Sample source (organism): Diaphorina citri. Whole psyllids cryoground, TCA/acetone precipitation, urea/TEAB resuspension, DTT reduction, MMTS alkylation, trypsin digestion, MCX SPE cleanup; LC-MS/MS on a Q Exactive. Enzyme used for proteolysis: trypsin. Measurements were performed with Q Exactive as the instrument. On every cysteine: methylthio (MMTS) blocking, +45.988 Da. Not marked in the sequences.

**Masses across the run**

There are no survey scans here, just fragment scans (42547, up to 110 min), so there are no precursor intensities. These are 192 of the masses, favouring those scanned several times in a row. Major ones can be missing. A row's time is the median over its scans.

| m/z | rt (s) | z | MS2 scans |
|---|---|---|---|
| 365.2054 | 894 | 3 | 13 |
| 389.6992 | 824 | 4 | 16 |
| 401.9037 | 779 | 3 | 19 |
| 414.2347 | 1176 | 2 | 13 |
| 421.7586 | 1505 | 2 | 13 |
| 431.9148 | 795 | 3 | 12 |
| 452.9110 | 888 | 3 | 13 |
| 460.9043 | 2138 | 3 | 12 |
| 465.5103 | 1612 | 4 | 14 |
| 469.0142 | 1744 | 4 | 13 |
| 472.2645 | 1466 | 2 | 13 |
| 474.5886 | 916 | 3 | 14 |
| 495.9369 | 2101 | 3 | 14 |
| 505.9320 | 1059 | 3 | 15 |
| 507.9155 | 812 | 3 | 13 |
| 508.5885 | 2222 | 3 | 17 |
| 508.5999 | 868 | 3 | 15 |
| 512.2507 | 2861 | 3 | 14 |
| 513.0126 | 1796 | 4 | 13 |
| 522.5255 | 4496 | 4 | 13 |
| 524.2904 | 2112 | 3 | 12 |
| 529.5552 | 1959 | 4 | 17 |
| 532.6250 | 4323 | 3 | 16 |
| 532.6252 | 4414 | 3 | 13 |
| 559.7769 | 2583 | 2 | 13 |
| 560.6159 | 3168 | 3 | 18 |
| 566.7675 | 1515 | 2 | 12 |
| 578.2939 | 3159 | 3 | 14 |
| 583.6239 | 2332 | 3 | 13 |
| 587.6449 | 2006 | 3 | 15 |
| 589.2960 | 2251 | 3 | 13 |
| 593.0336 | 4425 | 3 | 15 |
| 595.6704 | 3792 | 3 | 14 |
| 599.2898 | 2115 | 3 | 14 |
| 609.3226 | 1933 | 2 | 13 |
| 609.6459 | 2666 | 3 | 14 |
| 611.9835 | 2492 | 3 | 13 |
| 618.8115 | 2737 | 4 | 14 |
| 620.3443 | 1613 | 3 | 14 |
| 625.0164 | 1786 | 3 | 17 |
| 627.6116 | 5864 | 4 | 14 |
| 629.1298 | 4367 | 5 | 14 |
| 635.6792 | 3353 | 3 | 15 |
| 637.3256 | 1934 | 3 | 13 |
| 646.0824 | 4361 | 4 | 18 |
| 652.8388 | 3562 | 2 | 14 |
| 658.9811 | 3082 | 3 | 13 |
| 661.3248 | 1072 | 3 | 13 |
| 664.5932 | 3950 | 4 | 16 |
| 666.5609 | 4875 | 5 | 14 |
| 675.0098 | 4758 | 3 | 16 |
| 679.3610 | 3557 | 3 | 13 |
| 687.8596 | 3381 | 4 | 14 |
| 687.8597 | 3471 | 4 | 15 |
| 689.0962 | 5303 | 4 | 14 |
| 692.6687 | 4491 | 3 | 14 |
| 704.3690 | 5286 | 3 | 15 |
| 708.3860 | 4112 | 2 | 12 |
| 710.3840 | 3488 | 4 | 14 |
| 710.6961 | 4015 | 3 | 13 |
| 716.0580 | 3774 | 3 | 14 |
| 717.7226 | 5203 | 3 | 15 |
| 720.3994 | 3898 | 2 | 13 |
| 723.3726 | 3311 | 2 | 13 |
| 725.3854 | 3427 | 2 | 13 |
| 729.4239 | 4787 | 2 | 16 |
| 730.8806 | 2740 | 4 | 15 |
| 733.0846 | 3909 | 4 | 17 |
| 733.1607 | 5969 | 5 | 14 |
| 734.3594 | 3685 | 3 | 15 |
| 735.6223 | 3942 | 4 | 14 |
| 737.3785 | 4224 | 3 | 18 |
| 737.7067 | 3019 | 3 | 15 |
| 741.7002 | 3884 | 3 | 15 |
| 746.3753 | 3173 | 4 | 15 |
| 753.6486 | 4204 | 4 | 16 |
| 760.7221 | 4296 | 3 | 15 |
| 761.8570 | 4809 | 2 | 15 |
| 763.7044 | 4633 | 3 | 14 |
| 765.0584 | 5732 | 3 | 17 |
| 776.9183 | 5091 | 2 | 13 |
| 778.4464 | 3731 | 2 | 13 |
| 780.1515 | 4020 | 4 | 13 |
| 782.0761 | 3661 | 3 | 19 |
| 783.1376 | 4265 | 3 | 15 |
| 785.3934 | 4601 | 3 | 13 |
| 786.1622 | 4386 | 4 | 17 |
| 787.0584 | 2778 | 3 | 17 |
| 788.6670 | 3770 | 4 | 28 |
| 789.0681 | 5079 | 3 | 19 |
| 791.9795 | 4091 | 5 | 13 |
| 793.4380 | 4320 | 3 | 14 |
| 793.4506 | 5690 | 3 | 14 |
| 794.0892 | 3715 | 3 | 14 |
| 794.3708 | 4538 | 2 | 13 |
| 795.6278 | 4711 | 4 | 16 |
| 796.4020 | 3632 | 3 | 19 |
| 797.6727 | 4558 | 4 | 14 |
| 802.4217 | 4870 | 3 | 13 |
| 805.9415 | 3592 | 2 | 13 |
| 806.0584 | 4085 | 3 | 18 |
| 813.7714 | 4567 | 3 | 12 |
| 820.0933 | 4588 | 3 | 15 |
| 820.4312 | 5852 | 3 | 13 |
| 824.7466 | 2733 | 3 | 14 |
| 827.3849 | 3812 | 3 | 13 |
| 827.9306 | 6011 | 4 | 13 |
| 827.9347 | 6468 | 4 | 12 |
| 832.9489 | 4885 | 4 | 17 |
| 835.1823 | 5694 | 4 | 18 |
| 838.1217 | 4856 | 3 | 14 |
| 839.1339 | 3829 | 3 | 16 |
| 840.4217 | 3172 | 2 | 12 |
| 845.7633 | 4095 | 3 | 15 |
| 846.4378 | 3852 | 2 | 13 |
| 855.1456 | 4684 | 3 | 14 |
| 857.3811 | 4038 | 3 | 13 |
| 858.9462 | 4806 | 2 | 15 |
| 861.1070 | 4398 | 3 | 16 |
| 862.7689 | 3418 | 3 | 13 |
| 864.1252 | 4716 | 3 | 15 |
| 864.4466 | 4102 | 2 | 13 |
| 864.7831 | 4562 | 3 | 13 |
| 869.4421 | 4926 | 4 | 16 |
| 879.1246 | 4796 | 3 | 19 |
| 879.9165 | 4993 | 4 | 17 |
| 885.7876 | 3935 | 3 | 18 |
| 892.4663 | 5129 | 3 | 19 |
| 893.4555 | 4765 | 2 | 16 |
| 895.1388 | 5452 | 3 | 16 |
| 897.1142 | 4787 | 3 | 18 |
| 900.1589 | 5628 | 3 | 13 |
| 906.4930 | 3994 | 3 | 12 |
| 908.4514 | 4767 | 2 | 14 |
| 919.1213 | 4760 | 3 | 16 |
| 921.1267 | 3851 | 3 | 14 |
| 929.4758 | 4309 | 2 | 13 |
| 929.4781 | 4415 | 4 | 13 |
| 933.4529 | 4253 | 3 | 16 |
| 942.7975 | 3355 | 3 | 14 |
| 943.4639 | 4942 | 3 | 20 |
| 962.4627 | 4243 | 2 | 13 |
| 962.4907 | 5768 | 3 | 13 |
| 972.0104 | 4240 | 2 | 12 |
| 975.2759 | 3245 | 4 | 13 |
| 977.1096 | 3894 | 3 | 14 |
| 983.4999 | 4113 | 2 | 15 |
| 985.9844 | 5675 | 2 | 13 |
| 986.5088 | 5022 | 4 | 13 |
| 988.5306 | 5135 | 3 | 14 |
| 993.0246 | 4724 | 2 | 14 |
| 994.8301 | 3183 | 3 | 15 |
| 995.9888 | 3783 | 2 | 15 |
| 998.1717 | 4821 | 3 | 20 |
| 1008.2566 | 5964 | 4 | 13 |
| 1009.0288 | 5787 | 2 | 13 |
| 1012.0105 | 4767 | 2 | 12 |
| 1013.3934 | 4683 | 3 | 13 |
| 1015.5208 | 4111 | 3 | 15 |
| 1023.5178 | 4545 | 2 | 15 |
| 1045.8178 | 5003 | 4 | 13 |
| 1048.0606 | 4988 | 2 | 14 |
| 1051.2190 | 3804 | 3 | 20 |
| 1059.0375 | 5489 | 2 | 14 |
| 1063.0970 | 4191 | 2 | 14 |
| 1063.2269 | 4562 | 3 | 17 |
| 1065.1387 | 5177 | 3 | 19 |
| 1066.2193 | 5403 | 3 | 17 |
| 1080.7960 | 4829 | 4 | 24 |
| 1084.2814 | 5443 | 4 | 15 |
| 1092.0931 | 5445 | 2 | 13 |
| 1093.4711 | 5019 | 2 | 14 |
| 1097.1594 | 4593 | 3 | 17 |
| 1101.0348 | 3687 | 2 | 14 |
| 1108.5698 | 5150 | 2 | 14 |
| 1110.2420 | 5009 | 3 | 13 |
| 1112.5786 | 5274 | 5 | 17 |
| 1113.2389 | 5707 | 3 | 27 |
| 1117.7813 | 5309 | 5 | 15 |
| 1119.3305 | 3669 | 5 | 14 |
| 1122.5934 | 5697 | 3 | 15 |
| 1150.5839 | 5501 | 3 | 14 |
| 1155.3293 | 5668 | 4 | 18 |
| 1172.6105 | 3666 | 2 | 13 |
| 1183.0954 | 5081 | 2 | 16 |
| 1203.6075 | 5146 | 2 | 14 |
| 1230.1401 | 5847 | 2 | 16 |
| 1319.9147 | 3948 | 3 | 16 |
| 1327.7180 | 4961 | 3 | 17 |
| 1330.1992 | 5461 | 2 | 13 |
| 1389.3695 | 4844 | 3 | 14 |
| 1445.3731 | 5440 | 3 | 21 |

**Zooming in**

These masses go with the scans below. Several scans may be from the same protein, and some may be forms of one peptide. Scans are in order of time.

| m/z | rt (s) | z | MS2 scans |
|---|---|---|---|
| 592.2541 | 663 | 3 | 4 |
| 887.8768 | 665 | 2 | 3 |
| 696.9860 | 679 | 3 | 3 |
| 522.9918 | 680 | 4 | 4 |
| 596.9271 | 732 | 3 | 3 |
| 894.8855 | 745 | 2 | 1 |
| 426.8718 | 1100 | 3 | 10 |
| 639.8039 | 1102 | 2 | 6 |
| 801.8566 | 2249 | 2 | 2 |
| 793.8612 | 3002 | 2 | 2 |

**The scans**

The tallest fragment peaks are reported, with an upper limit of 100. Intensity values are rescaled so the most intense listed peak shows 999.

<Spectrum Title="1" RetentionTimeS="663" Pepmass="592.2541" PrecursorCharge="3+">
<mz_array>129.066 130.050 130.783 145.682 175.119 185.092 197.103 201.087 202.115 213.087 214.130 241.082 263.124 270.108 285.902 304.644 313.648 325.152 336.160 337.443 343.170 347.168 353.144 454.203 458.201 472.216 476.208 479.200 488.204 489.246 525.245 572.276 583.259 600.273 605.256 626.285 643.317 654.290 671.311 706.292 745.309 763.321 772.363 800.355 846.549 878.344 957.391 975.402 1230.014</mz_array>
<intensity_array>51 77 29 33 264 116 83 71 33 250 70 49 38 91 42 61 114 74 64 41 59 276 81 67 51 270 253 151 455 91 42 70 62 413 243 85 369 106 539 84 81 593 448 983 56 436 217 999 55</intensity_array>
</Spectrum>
First choice: GREEQAEPDGTEEGDR
ID confidence: 99%
Runners-up: n/a
Annotation:
175.12 → y1
185.09 → internal PD-28
197.10 → b2-17
201.09 → internal AE
213.09 → internal PD
214.13 → b2
270.11 → internal PDG
336.16 → b6(2+)
343.17 → b3
347.17 → y3
454.20 → b4-18
458.20 → y4-18
472.22 → b4
476.21 → y4
479.20 → y9-18(2+)
488.20 → y9(2+)
572.28 → a5
600.27 → b5
605.26 → y5
643.32 → a6
654.29 → b6-17
671.31 → b6
706.29 → y6
745.31 → y7-18
763.32 → y7
772.36 → a7
800.36 → b7
878.34 → y8
957.39 → y9-18
975.40 → y9

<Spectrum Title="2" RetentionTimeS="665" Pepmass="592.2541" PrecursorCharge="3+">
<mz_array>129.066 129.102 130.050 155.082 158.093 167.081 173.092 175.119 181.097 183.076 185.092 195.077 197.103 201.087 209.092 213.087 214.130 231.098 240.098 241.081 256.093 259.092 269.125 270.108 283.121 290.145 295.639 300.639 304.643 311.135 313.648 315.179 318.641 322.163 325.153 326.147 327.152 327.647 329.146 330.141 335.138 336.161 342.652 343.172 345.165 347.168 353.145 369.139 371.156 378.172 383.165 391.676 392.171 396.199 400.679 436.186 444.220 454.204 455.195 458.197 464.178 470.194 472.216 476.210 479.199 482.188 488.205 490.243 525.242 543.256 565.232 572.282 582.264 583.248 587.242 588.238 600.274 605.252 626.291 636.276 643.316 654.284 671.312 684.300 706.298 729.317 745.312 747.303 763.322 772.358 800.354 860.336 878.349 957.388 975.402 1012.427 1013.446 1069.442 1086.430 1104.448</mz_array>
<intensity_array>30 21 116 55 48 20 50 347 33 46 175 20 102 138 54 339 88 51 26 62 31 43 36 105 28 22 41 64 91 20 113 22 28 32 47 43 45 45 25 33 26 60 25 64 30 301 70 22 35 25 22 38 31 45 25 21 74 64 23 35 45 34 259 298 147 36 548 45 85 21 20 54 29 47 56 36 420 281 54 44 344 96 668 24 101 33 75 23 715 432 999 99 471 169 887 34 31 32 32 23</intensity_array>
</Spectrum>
Same precursor as scan 1 and at about the same time. The peaks in common include that scan's y3, y4, y5, y6, y7, y8, y9 and y9(2+).
First choice: GREEQAEPDGTEEGDR
ID confidence: 99%
Runners-up: n/a
Annotation:
158.09 → y1-17
173.09 → internal AE-28
175.12 → y1
183.08 → internal AE-18
185.09 → internal PD-28
197.10 → b2-17
201.09 → internal AE
213.09 → internal PD
214.13 → b2
231.10 → internal TE
241.08 → internal EE-18
259.09 → internal EE
270.11 → internal PDG
290.15 → y2
300.64 → b5(2+)
311.14 → internal EQA-18
315.18 → a3
326.15 → b3-17
327.15 → b6-18(2+)
327.65 → b6-17(2+)
329.15 → internal EQA
330.14 → y3-17
336.16 → b6(2+)
343.17 → b3
347.17 → y3
371.16 → internal PDGT
391.68 → b7-18(2+)
392.17 → b7-17(2+)
400.68 → b7(2+)
444.22 → a4
454.20 → b4-18
458.20 → y4-18
472.22 → b4
476.21 → y4
479.20 → y9-18(2+)
488.21 → y9(2+)
543.26 → internal REEQ
572.28 → a5
582.26 → b5-18
583.25 → b5-17
587.24 → y5-18
600.27 → b5
605.25 → y5
643.32 → a6
654.28 → b6-17
671.31 → b6
706.30 → y6
745.31 → y7-18
763.32 → y7
772.36 → a7
800.35 → b7
860.34 → y8-18
878.35 → y8
957.39 → y9-18
975.40 → y9
1012.43 → b9
1086.43 → y10-18
1104.45 → y10

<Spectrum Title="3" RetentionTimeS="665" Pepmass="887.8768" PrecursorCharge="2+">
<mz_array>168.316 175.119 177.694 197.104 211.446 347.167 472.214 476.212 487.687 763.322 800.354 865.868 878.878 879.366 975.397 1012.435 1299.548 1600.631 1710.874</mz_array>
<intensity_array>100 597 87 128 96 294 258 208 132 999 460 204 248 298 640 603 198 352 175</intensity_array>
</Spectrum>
Same neutral mass as scan 1, at another charge and at about the same time. The peaks in common include scan 1's b4, b7, y1, y3, y4, y7 and y9.
First choice: GREEQAEPDGTEEGDR
ID confidence: 90%
Runners-up: n/a
Annotation:
175.12 → y1
197.10 → b2-17
347.17 → y3
472.21 → b4
476.21 → y4
763.32 → y7
800.35 → b7
878.88 → p-18(2+)
879.37 → p-17(2+)
975.40 → y9
1012.44 → b9
1299.55 → b12
1600.63 → b15

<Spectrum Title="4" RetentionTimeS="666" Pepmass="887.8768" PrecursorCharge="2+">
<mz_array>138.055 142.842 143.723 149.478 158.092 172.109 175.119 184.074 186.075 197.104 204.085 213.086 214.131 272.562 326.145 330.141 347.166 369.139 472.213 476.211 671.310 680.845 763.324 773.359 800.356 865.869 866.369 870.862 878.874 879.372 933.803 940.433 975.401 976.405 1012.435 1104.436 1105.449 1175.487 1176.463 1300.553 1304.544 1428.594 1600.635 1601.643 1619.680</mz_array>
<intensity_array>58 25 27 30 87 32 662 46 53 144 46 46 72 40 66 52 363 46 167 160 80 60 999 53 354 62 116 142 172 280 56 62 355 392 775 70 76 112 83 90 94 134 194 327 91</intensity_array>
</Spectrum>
Same precursor as scan 3 and at about the same time. Shared peaks include that scan's b7, b9, b15, y1, y3, y4, y7 and y9.
First choice: GREEQAEPDGTEEGDR
ID confidence: 99%
Runners-up: n/a
Annotation:
158.09 → y1-17
175.12 → y1
197.10 → b2-17
213.09 → internal PD
214.13 → b2
326.15 → b3-17
330.14 → y3-17
347.17 → y3
472.21 → b4
476.21 → y4
671.31 → b6
763.32 → y7
800.36 → b7
878.87 → p-18(2+)
879.37 → p-17(2+)
975.40 → y9
976.41 → y9 13C
1012.44 → b9
1104.44 → y10
1175.49 → y11
1428.59 → b13
1600.64 → b15
1601.64 → b15 13C

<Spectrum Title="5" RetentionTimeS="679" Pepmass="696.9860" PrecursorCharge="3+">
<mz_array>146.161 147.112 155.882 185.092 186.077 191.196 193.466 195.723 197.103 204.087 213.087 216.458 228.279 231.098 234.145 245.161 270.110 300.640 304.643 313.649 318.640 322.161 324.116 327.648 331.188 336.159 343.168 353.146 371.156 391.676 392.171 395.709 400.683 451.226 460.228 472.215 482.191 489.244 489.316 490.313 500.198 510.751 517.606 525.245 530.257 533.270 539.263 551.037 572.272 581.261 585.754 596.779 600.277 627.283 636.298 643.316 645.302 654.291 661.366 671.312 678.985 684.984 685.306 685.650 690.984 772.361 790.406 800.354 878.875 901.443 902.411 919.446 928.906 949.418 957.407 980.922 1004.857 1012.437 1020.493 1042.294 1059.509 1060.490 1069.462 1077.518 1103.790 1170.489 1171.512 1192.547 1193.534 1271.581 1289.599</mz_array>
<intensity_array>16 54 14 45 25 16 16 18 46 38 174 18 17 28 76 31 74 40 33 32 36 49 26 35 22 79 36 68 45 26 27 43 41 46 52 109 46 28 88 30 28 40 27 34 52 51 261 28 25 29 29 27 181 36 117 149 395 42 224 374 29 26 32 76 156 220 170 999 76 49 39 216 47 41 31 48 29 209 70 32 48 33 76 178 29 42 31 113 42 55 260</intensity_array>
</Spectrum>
Compared with scan 1, the neutral mass is about 314.20 Da heavier. Recurring here: scan 1's b3, b4, b5, b6, b6(2+) and b7. Shifted by that mass: scan 1's y1 to 489.32 (y4 here), y3 to 661.37 (y6 here), y4 to 790.41 (y7 here), y5 to 919.45 (y8 here), y6 to 1020.49 (y9 here).
First choice: GREEQAEPDGTEEGDRVSK
ID confidence: 99%
Runners-up: n/a
Annotation:
147.11 → y1
185.09 → internal PD-28
197.10 → b2-17
213.09 → internal PD
231.10 → internal TE
234.15 → y2
245.16 → y4(2+)
270.11 → internal PDG
300.64 → b5(2+)
327.65 → b6-17(2+)
331.19 → y6(2+)
336.16 → b6(2+)
343.17 → b3
371.16 → internal PDGT
391.68 → b7-18(2+)
392.17 → b7-17(2+)
395.71 → y7(2+)
400.68 → b7(2+)
451.23 → y8-18(2+)
460.23 → y8(2+)
472.22 → b4
489.32 → y4
500.20 → internal PDGTE
510.75 → y9(2+)
530.26 → y10-18(2+)
539.26 → y10(2+)
585.75 → b11(2+)
596.78 → y11(2+)
600.28 → b5
636.30 → y12-18(2+)
643.32 → a6
645.30 → y12(2+)
654.29 → b6-17
661.37 → y6
671.31 → b6
690.98 → p-18(3+)
772.36 → a7
790.41 → y7
800.35 → b7
878.88 → b16(2+)
901.44 → y8-18
902.41 → y8-17
919.45 → y8
1012.44 → b9
1020.49 → y9
1059.51 → y10-18
1060.49 → y10-17
1069.46 → b10
1077.52 → y10
1170.49 → b11
1192.55 → y11
1271.58 → y12-18
1289.60 → y12

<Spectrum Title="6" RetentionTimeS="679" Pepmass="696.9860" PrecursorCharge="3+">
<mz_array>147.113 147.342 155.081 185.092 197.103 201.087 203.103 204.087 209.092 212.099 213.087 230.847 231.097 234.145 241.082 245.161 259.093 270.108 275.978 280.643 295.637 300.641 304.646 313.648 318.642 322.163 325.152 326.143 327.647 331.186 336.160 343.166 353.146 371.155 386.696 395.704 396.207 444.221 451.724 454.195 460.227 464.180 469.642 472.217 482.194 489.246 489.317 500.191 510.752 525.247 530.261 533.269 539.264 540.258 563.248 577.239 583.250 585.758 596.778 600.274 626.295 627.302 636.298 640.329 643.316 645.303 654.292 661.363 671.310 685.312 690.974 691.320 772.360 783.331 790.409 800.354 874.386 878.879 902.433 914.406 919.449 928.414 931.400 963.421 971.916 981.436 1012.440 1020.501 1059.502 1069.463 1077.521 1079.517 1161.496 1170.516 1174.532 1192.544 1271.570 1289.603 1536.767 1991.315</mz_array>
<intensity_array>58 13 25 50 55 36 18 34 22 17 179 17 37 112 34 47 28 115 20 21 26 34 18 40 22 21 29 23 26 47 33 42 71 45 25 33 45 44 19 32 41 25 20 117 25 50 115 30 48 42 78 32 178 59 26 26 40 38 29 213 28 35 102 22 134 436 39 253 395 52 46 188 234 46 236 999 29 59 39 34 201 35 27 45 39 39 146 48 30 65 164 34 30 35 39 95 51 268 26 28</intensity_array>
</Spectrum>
The same precursor as scan 5 and at about the same time. The peaks in common include that scan's y9, y9(2+), y10, y10(2+), y11, y11(2+), y12 and y12(2+).
First choice: GREEQAEPDGTEEGDRVSK
ID confidence: 99%
Runners-up: n/a
Annotation:
147.11 → y1
185.09 → internal PD-28
197.10 → b2-17
201.09 → internal AE
203.10 → internal TE-28
213.09 → internal PD
231.10 → internal TE
234.15 → y2
241.08 → internal EE-18
245.16 → y4(2+)
259.09 → internal EE
270.11 → internal PDG
300.64 → b5(2+)
326.14 → b3-17
327.65 → b6-17(2+)
331.19 → y6(2+)
336.16 → b6(2+)
371.16 → internal PDGT
386.70 → y7-18(2+)
395.70 → y7(2+)
444.22 → a4
460.23 → y8(2+)
472.22 → b4
489.32 → y4
510.75 → y9(2+)
530.26 → y10-18(2+)
539.26 → y10(2+)
577.24 → b11-17(2+)
583.25 → b5-17
585.76 → b11(2+)
596.78 → y11(2+)
600.27 → b5
636.30 → y12-18(2+)
643.32 → a6
645.30 → y12(2+)
654.29 → b6-17
661.36 → y6
671.31 → b6
690.97 → p-18(3+)
691.32 → p-17(3+)
772.36 → a7
783.33 → b7-17
790.41 → y7
800.35 → b7
878.88 → b16(2+)
902.43 → y8-17
919.45 → y8
928.41 → b17(2+)
963.42 → b18-17(2+)
971.92 → b18(2+)
1012.44 → b9
1020.50 → y9
1059.50 → y10-18
1069.46 → b10
1077.52 → y10
1170.52 → b11
1174.53 → y11-18
1192.54 → y11
1271.57 → y12-18
1289.60 → y12

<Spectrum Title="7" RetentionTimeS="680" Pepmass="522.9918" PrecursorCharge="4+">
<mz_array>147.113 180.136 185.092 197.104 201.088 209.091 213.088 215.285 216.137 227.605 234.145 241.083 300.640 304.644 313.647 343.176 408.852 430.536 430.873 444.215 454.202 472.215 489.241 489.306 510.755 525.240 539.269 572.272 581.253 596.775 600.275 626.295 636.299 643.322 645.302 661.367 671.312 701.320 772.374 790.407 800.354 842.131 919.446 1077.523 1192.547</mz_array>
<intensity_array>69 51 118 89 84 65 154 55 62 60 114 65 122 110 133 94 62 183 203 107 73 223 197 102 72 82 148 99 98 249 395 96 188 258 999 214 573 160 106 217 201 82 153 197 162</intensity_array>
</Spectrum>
The same neutral mass as scan 5, in a different charge state and at about the same time. Shared peaks include that scan's y7, y8, y9(2+), y10, y10(2+), y11, y11(2+) and y12(2+).
First choice: GREEQAEPDGTEEGDRVSK
ID confidence: 99%
Runners-up: n/a
Annotation:
147.11 → y1
185.09 → internal PD-28
197.10 → b2-17
201.09 → internal AE
213.09 → internal PD
216.14 → y2-18
227.61 → b4-18(2+)
234.15 → y2
300.64 → b5(2+)
343.18 → b3
430.54 → y12(3+)
430.87 → y12(3+) 13C
454.20 → b4-18
472.22 → b4
510.76 → y9(2+)
539.27 → y10(2+)
596.78 → y11(2+)
600.28 → b5
636.30 → y12-18(2+)
645.30 → y12(2+)
661.37 → y6
671.31 → b6
790.41 → y7
800.35 → b7
919.45 → y8
1077.52 → y10
1192.55 → y11

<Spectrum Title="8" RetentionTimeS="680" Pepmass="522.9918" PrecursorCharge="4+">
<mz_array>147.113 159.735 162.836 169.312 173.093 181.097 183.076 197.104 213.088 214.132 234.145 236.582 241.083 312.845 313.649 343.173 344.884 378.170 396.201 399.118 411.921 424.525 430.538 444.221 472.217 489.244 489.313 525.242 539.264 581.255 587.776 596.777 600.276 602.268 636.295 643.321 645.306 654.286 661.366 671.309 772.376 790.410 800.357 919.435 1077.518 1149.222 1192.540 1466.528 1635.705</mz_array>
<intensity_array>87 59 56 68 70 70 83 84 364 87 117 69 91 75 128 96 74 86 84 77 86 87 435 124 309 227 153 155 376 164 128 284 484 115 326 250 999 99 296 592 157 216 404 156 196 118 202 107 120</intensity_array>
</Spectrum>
Same precursor as scan 7 and at about the same time. Shared peaks include scan 7's y6, y7, y10, y10(2+), y11, y11(2+), y12(2+) and y12(3+).
First choice: GREEQAEPDGTEEGDRVSK
ID confidence: 99%
Runners-up: n/a
Annotation:
147.11 → y1
197.10 → b2-17
213.09 → internal PD
214.13 → b2
234.15 → y2
343.17 → b3
430.54 → y12(3+)
444.22 → a4
472.22 → b4
489.31 → y4
539.26 → y10(2+)
587.78 → y11-18(2+)
596.78 → y11(2+)
600.28 → b5
636.30 → y12-18(2+)
643.32 → a6
645.31 → y12(2+)
654.29 → b6-17
661.37 → y6
671.31 → b6
790.41 → y7
800.36 → b7
1077.52 → y10
1192.54 → y11

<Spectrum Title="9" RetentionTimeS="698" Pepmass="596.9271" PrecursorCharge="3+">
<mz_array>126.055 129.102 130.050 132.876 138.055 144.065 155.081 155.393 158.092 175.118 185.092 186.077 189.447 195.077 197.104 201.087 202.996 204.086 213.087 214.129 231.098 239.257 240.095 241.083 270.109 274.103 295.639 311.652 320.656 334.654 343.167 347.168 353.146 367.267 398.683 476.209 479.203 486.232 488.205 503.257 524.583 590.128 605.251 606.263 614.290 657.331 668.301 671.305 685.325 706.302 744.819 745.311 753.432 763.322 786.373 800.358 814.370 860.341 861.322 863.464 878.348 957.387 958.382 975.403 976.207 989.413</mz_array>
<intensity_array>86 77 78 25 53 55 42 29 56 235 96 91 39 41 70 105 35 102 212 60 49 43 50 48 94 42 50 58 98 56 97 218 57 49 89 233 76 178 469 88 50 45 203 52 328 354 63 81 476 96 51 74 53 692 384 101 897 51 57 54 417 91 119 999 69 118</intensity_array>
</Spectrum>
Relative to scan 1, this peptide measures about 14.02 Da heavier. Shared peaks include scan 1's y3, y4, y5, y6, y7, y8, y9 and y9(2+). Shifted by that mass, divided by the ion's charge: that scan's b4 to 486.23, b5 to 614.29, b6 to 685.33, b6(2+) to 343.17, b7 to 814.37.
First choice: GRE[Methyl]EQAEPDGTEEGDR
ID confidence: 65%
Runners-up: GREE[Methyl]QAEPDGTEEGDR (20%)
Annotation, assuming the first:
158.09 → y1-17
175.12 → y1
185.09 → internal PD-28
197.10 → b2-17
201.09 → internal AE
213.09 → internal PD
214.13 → b2
231.10 → internal TE
270.11 → internal PDG
274.10 → internal DGT
334.65 → b6-17(2+)
343.17 → b6(2+)
347.17 → y3
398.68 → b7-18(2+)
476.21 → y4
479.20 → y9-18(2+)
486.23 → b4
488.21 → y9(2+)
605.25 → y5
614.29 → b5
657.33 → a6
668.30 → b6-17
685.33 → b6
706.30 → y6
745.31 → y7-18
763.32 → y7
786.37 → a7
814.37 → b7
860.34 → y8-18
861.32 → y8-17
878.35 → y8
957.39 → y9-18
958.38 → y9-17
975.40 → y9

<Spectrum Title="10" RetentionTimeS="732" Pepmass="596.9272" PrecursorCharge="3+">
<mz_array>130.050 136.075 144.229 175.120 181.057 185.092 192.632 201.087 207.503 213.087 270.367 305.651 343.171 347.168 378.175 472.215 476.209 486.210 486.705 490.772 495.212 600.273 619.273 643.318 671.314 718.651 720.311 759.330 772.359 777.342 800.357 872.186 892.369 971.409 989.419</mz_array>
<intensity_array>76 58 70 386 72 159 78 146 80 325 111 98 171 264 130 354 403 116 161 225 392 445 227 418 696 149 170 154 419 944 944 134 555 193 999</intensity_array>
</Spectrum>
Compared with scan 1, this peptide measures about 14.02 Da heavier. Recurring here: that scan's b3, b4, b5, b6, b7, y1, y3 and y4. Moved by the same mass: scan 1's y5 to 619.27, y6 to 720.31, y7 to 777.34, y8 to 892.37, y9 to 989.42.
First choice: GREEQAEPDGTE[Methyl]EGDR
ID confidence: 85%
Runners-up: anything else (15%)
Annotation:
175.12 → y1
185.09 → internal PD-28
201.09 → internal AE
213.09 → internal PD
343.17 → b3
347.17 → y3
472.22 → b4
476.21 → y4
486.21 → y9-18(2+)
486.71 → y9-17(2+)
495.21 → y9(2+)
600.27 → b5
619.27 → y5
643.32 → a6
671.31 → b6
720.31 → y6
759.33 → y7-18
772.36 → a7
777.34 → y7
800.36 → b7
892.37 → y8
971.41 → y9-18
989.42 → y9

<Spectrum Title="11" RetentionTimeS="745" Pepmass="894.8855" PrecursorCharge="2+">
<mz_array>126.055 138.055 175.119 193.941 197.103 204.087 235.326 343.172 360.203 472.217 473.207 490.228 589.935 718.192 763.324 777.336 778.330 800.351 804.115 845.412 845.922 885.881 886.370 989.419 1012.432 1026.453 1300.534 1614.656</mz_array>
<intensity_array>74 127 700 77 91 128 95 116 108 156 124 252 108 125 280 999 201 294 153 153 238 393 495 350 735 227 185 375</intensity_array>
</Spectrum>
First choice: GREEQAEPDGTEE[Methyl]GDR
ID confidence: 25%
Runners-up: GREEQAEPDGTEEGD[Methyl]R (10%); anything else (65%)
Annotation, assuming the first:
175.12 → y1
197.10 → b2-17
343.17 → b3
472.22 → b4
490.23 → y4
777.34 → y7
800.35 → b7
885.88 → p-18(2+)
886.37 → p-17(2+)
989.42 → y9
1012.43 → b9
1300.53 → y12-17
1614.66 → b15

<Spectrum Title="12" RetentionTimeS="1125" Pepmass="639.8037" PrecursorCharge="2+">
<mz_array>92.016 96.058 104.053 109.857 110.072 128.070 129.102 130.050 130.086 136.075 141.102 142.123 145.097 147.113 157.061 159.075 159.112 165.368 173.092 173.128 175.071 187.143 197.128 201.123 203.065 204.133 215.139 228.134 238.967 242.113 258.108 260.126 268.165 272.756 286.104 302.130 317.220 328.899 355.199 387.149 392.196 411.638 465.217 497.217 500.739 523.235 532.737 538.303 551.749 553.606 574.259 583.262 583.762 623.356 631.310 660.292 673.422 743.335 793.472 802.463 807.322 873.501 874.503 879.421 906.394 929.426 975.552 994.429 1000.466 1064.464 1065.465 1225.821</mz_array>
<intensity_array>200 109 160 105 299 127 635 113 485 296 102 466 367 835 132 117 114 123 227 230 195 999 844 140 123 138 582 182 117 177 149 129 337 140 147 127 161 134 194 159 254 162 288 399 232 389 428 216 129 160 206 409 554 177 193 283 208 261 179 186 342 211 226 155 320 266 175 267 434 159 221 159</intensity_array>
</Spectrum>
First choice: ITASVM[Oxidation]HMGGMK
ID confidence: 99%
Runners-up: n/a
Annotation:
104.05 → immonium M
110.07 → immonium H
129.10 → y1-18
130.09 → y1-17
145.10 → internal TA-28
147.11 → y1
159.08 → internal AS
173.09 → internal TA
187.14 → a2
197.13 → b2-18
215.14 → b2
268.17 → b3-18
355.20 → b4-18
392.20 → y4
465.22 → y9-64(2+)
497.22 → y9(2+)
500.74 → y10-64(2+)
523.24 → y5
532.74 → y10(2+)
574.26 → y11-18(2+)
583.26 → y11(2+)
583.76 → y11(2+) 13C
660.29 → y6
743.34 → y7-64
807.32 → y7
906.39 → y8
929.43 → y9-64
1000.47 → y10-64
1064.46 → y10

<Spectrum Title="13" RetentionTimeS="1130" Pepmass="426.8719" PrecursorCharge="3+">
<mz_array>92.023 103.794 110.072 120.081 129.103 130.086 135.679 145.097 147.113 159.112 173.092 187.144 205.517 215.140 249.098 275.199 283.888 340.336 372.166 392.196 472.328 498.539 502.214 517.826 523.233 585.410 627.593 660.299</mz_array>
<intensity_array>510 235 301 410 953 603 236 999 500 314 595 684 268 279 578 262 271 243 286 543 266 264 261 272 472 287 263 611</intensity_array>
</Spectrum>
The same neutral mass as scan 12, at another charge and at about the same time. Recurring here: that scan's b2, y1, y4, y5 and y6.
First choice: ITASVM[Oxidation]HMGGMK
ID confidence: 90%
Runners-up: n/a
Annotation:
110.07 → immonium H
129.10 → y1-18
130.09 → y1-17
147.11 → y1
187.14 → a2
215.14 → b2
392.20 → y4
523.23 → y5
660.30 → y6

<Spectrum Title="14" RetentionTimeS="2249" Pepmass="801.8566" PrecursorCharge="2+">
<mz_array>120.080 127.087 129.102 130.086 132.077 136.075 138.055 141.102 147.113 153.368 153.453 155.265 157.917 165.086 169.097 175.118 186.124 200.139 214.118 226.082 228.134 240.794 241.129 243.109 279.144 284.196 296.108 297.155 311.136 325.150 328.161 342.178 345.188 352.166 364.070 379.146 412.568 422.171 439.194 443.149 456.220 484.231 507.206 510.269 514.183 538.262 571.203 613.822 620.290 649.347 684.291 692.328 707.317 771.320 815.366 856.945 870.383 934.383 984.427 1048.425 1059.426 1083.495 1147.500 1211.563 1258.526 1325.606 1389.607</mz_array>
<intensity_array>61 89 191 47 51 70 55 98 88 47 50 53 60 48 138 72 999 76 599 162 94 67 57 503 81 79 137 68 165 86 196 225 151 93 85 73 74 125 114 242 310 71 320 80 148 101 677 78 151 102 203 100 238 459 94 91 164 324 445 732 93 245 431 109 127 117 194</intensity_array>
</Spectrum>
First choice: NVNQVNYSIGAM[Oxidation]CK
ID confidence: 99%
Runners-up: n/a
Annotation:
129.10 → y1-18
130.09 → y1-17
136.08 → immonium Y
147.11 → y1
186.12 → a2
200.14 → internal QV-28
214.12 → b2
228.13 → internal QV
243.11 → internal NQ
296.11 → y2
311.14 → b3-17
328.16 → b3
342.18 → internal VNQ
379.15 → y3-64
439.19 → b4-17
443.15 → y3
456.22 → b4
507.21 → y5-64
514.18 → y4
538.26 → b5-17
571.20 → y5
620.29 → y6-64
684.29 → y6
707.32 → y7-64
771.32 → y7
815.37 → b7-17
870.38 → y8-64
934.38 → y8
984.43 → y9-64
1048.43 → y9
1083.50 → y10-64
1147.50 → y10
1258.53 → y11-17
1325.61 → y12-64
1389.61 → y12

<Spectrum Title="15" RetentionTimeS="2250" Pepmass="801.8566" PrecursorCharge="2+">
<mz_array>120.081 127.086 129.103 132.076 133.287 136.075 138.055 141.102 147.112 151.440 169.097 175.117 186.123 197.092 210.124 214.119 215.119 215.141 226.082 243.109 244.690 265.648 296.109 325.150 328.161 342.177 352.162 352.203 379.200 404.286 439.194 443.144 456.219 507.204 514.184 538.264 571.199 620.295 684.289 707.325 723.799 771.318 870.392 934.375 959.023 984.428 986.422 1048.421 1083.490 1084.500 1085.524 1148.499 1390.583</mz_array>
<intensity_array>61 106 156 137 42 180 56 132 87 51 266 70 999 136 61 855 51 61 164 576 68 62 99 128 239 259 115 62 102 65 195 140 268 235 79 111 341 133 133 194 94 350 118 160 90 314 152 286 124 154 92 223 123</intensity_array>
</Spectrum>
Same precursor as scan 14 and at about the same time. The peaks in common include that scan's y2, y3, y4, y5, y6, y7, y8 and y9.
First choice: NVNQVNYSIGAM[Oxidation]CK
ID confidence: 99%
Runners-up: n/a
Annotation:
129.10 → y1-18
136.08 → immonium Y
147.11 → y1
186.12 → a2
197.09 → b2-17
214.12 → b2
243.11 → internal NQ
296.11 → y2
328.16 → b3
342.18 → internal VNQ
439.19 → b4-17
443.14 → y3
456.22 → b4
507.20 → y5-64
514.18 → y4
538.26 → b5-17
571.20 → y5
684.29 → y6
707.33 → y7-64
771.32 → y7
934.38 → y8
984.43 → y9-64
1048.42 → y9
1083.49 → y10-64
1084.50 → y10-64 13C

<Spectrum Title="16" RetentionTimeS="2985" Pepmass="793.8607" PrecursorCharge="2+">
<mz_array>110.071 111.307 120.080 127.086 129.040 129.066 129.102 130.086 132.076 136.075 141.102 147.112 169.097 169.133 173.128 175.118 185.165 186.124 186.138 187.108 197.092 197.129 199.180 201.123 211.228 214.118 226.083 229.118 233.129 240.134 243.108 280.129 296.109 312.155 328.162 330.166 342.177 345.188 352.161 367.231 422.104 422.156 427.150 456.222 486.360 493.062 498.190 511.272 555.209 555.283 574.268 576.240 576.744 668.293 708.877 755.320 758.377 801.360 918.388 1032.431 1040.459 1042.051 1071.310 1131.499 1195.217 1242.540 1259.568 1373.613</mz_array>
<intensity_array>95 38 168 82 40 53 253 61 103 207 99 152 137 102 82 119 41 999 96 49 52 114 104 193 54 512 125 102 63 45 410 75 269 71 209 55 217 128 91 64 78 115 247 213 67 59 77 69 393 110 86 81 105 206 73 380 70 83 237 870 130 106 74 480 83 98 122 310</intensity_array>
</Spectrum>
Against scan 14, this peptide measures about 15.99 Da lighter. The peaks in common include scan 14's b2, b3, b4, y1 and y2. Moved by the same mass: scan 14's y3 to 427.15, y4 to 498.19, y5 to 555.21, y6 to 668.29, y7 to 755.32.
First choice: NVNQVNYSIGAMCK
ID confidence: 99%
Runners-up: n/a
Annotation:
129.07 → internal GA
129.10 → y1-18
130.09 → y1-17
136.08 → immonium Y
147.11 → y1
173.13 → internal SI-28
186.12 → a2
197.09 → b2-17
201.12 → internal SI
214.12 → b2
243.11 → internal NQ
296.11 → y2
328.16 → b3
342.18 → internal VNQ
427.15 → y3
456.22 → b4
498.19 → y4
555.21 → y5
555.28 → b5
668.29 → y6
755.32 → y7
918.39 → y8
1032.43 → y9
1131.50 → y10
1242.54 → y11-17
1259.57 → y11
1373.61 → y12

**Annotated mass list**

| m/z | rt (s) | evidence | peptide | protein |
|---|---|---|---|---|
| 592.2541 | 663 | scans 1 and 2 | GREEQAEPDGTEEGDR | Myosin heavy chain, muscle-like isoform X2 (A0A3Q0JLG5) |
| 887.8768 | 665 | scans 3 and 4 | GREEQAEPDGTEEGDR | Myosin heavy chain, muscle-like isoform X2 (A0A3Q0JLG5) |
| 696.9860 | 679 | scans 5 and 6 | GREEQAEPDGTEEGDRVSK | Myosin heavy chain, muscle-like isoform X2 (A0A3Q0JLG5) |
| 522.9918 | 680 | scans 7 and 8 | GREEQAEPDGTEEGDRVSK | Myosin heavy chain, muscle-like isoform X2 (A0A3Q0JLG5) |
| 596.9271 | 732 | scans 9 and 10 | GREEQAEPDGTE[Methyl]EGDR | Myosin heavy chain, muscle-like isoform X2 (A0A3Q0JLG5) |
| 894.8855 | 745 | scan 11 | GREEQAEPDGTEE[Methyl]GDR (only a guess) | Myosin heavy chain, muscle-like isoform X2 (A0A3Q0JLG5), if the peptide is right |
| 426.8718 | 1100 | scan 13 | ITASVM[Oxidation]HMGGMK | Myosin heavy chain, muscle-like isoform X2 (A0A3Q0JLG5) |
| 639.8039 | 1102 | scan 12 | ITASVM[Oxidation]HMGGMK | Myosin heavy chain, muscle-like isoform X2 (A0A3Q0JLG5) |
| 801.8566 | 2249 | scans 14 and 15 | NVNQVNYSIGAM[Oxidation]CK | Myosin heavy chain, muscle-like isoform X2 (A0A3Q0JLG5) |
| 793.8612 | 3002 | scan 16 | NVNQVNYSIGAMCK | Myosin heavy chain, muscle-like isoform X2 (A0A3Q0JLG5) |

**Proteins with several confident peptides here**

- Scans 1, 2, 3, 4, 5, 6, 7, 8, 9, 10, 12, 13, 14, 15 and 16: 4 peptides of Myosin heavy chain, muscle-like isoform X2 (LOC103524328, A0A3Q0JLG5). These scans cover residues 352-363, 368-386 and 416-429 of its 642 residues. Scan 11 may belong here too.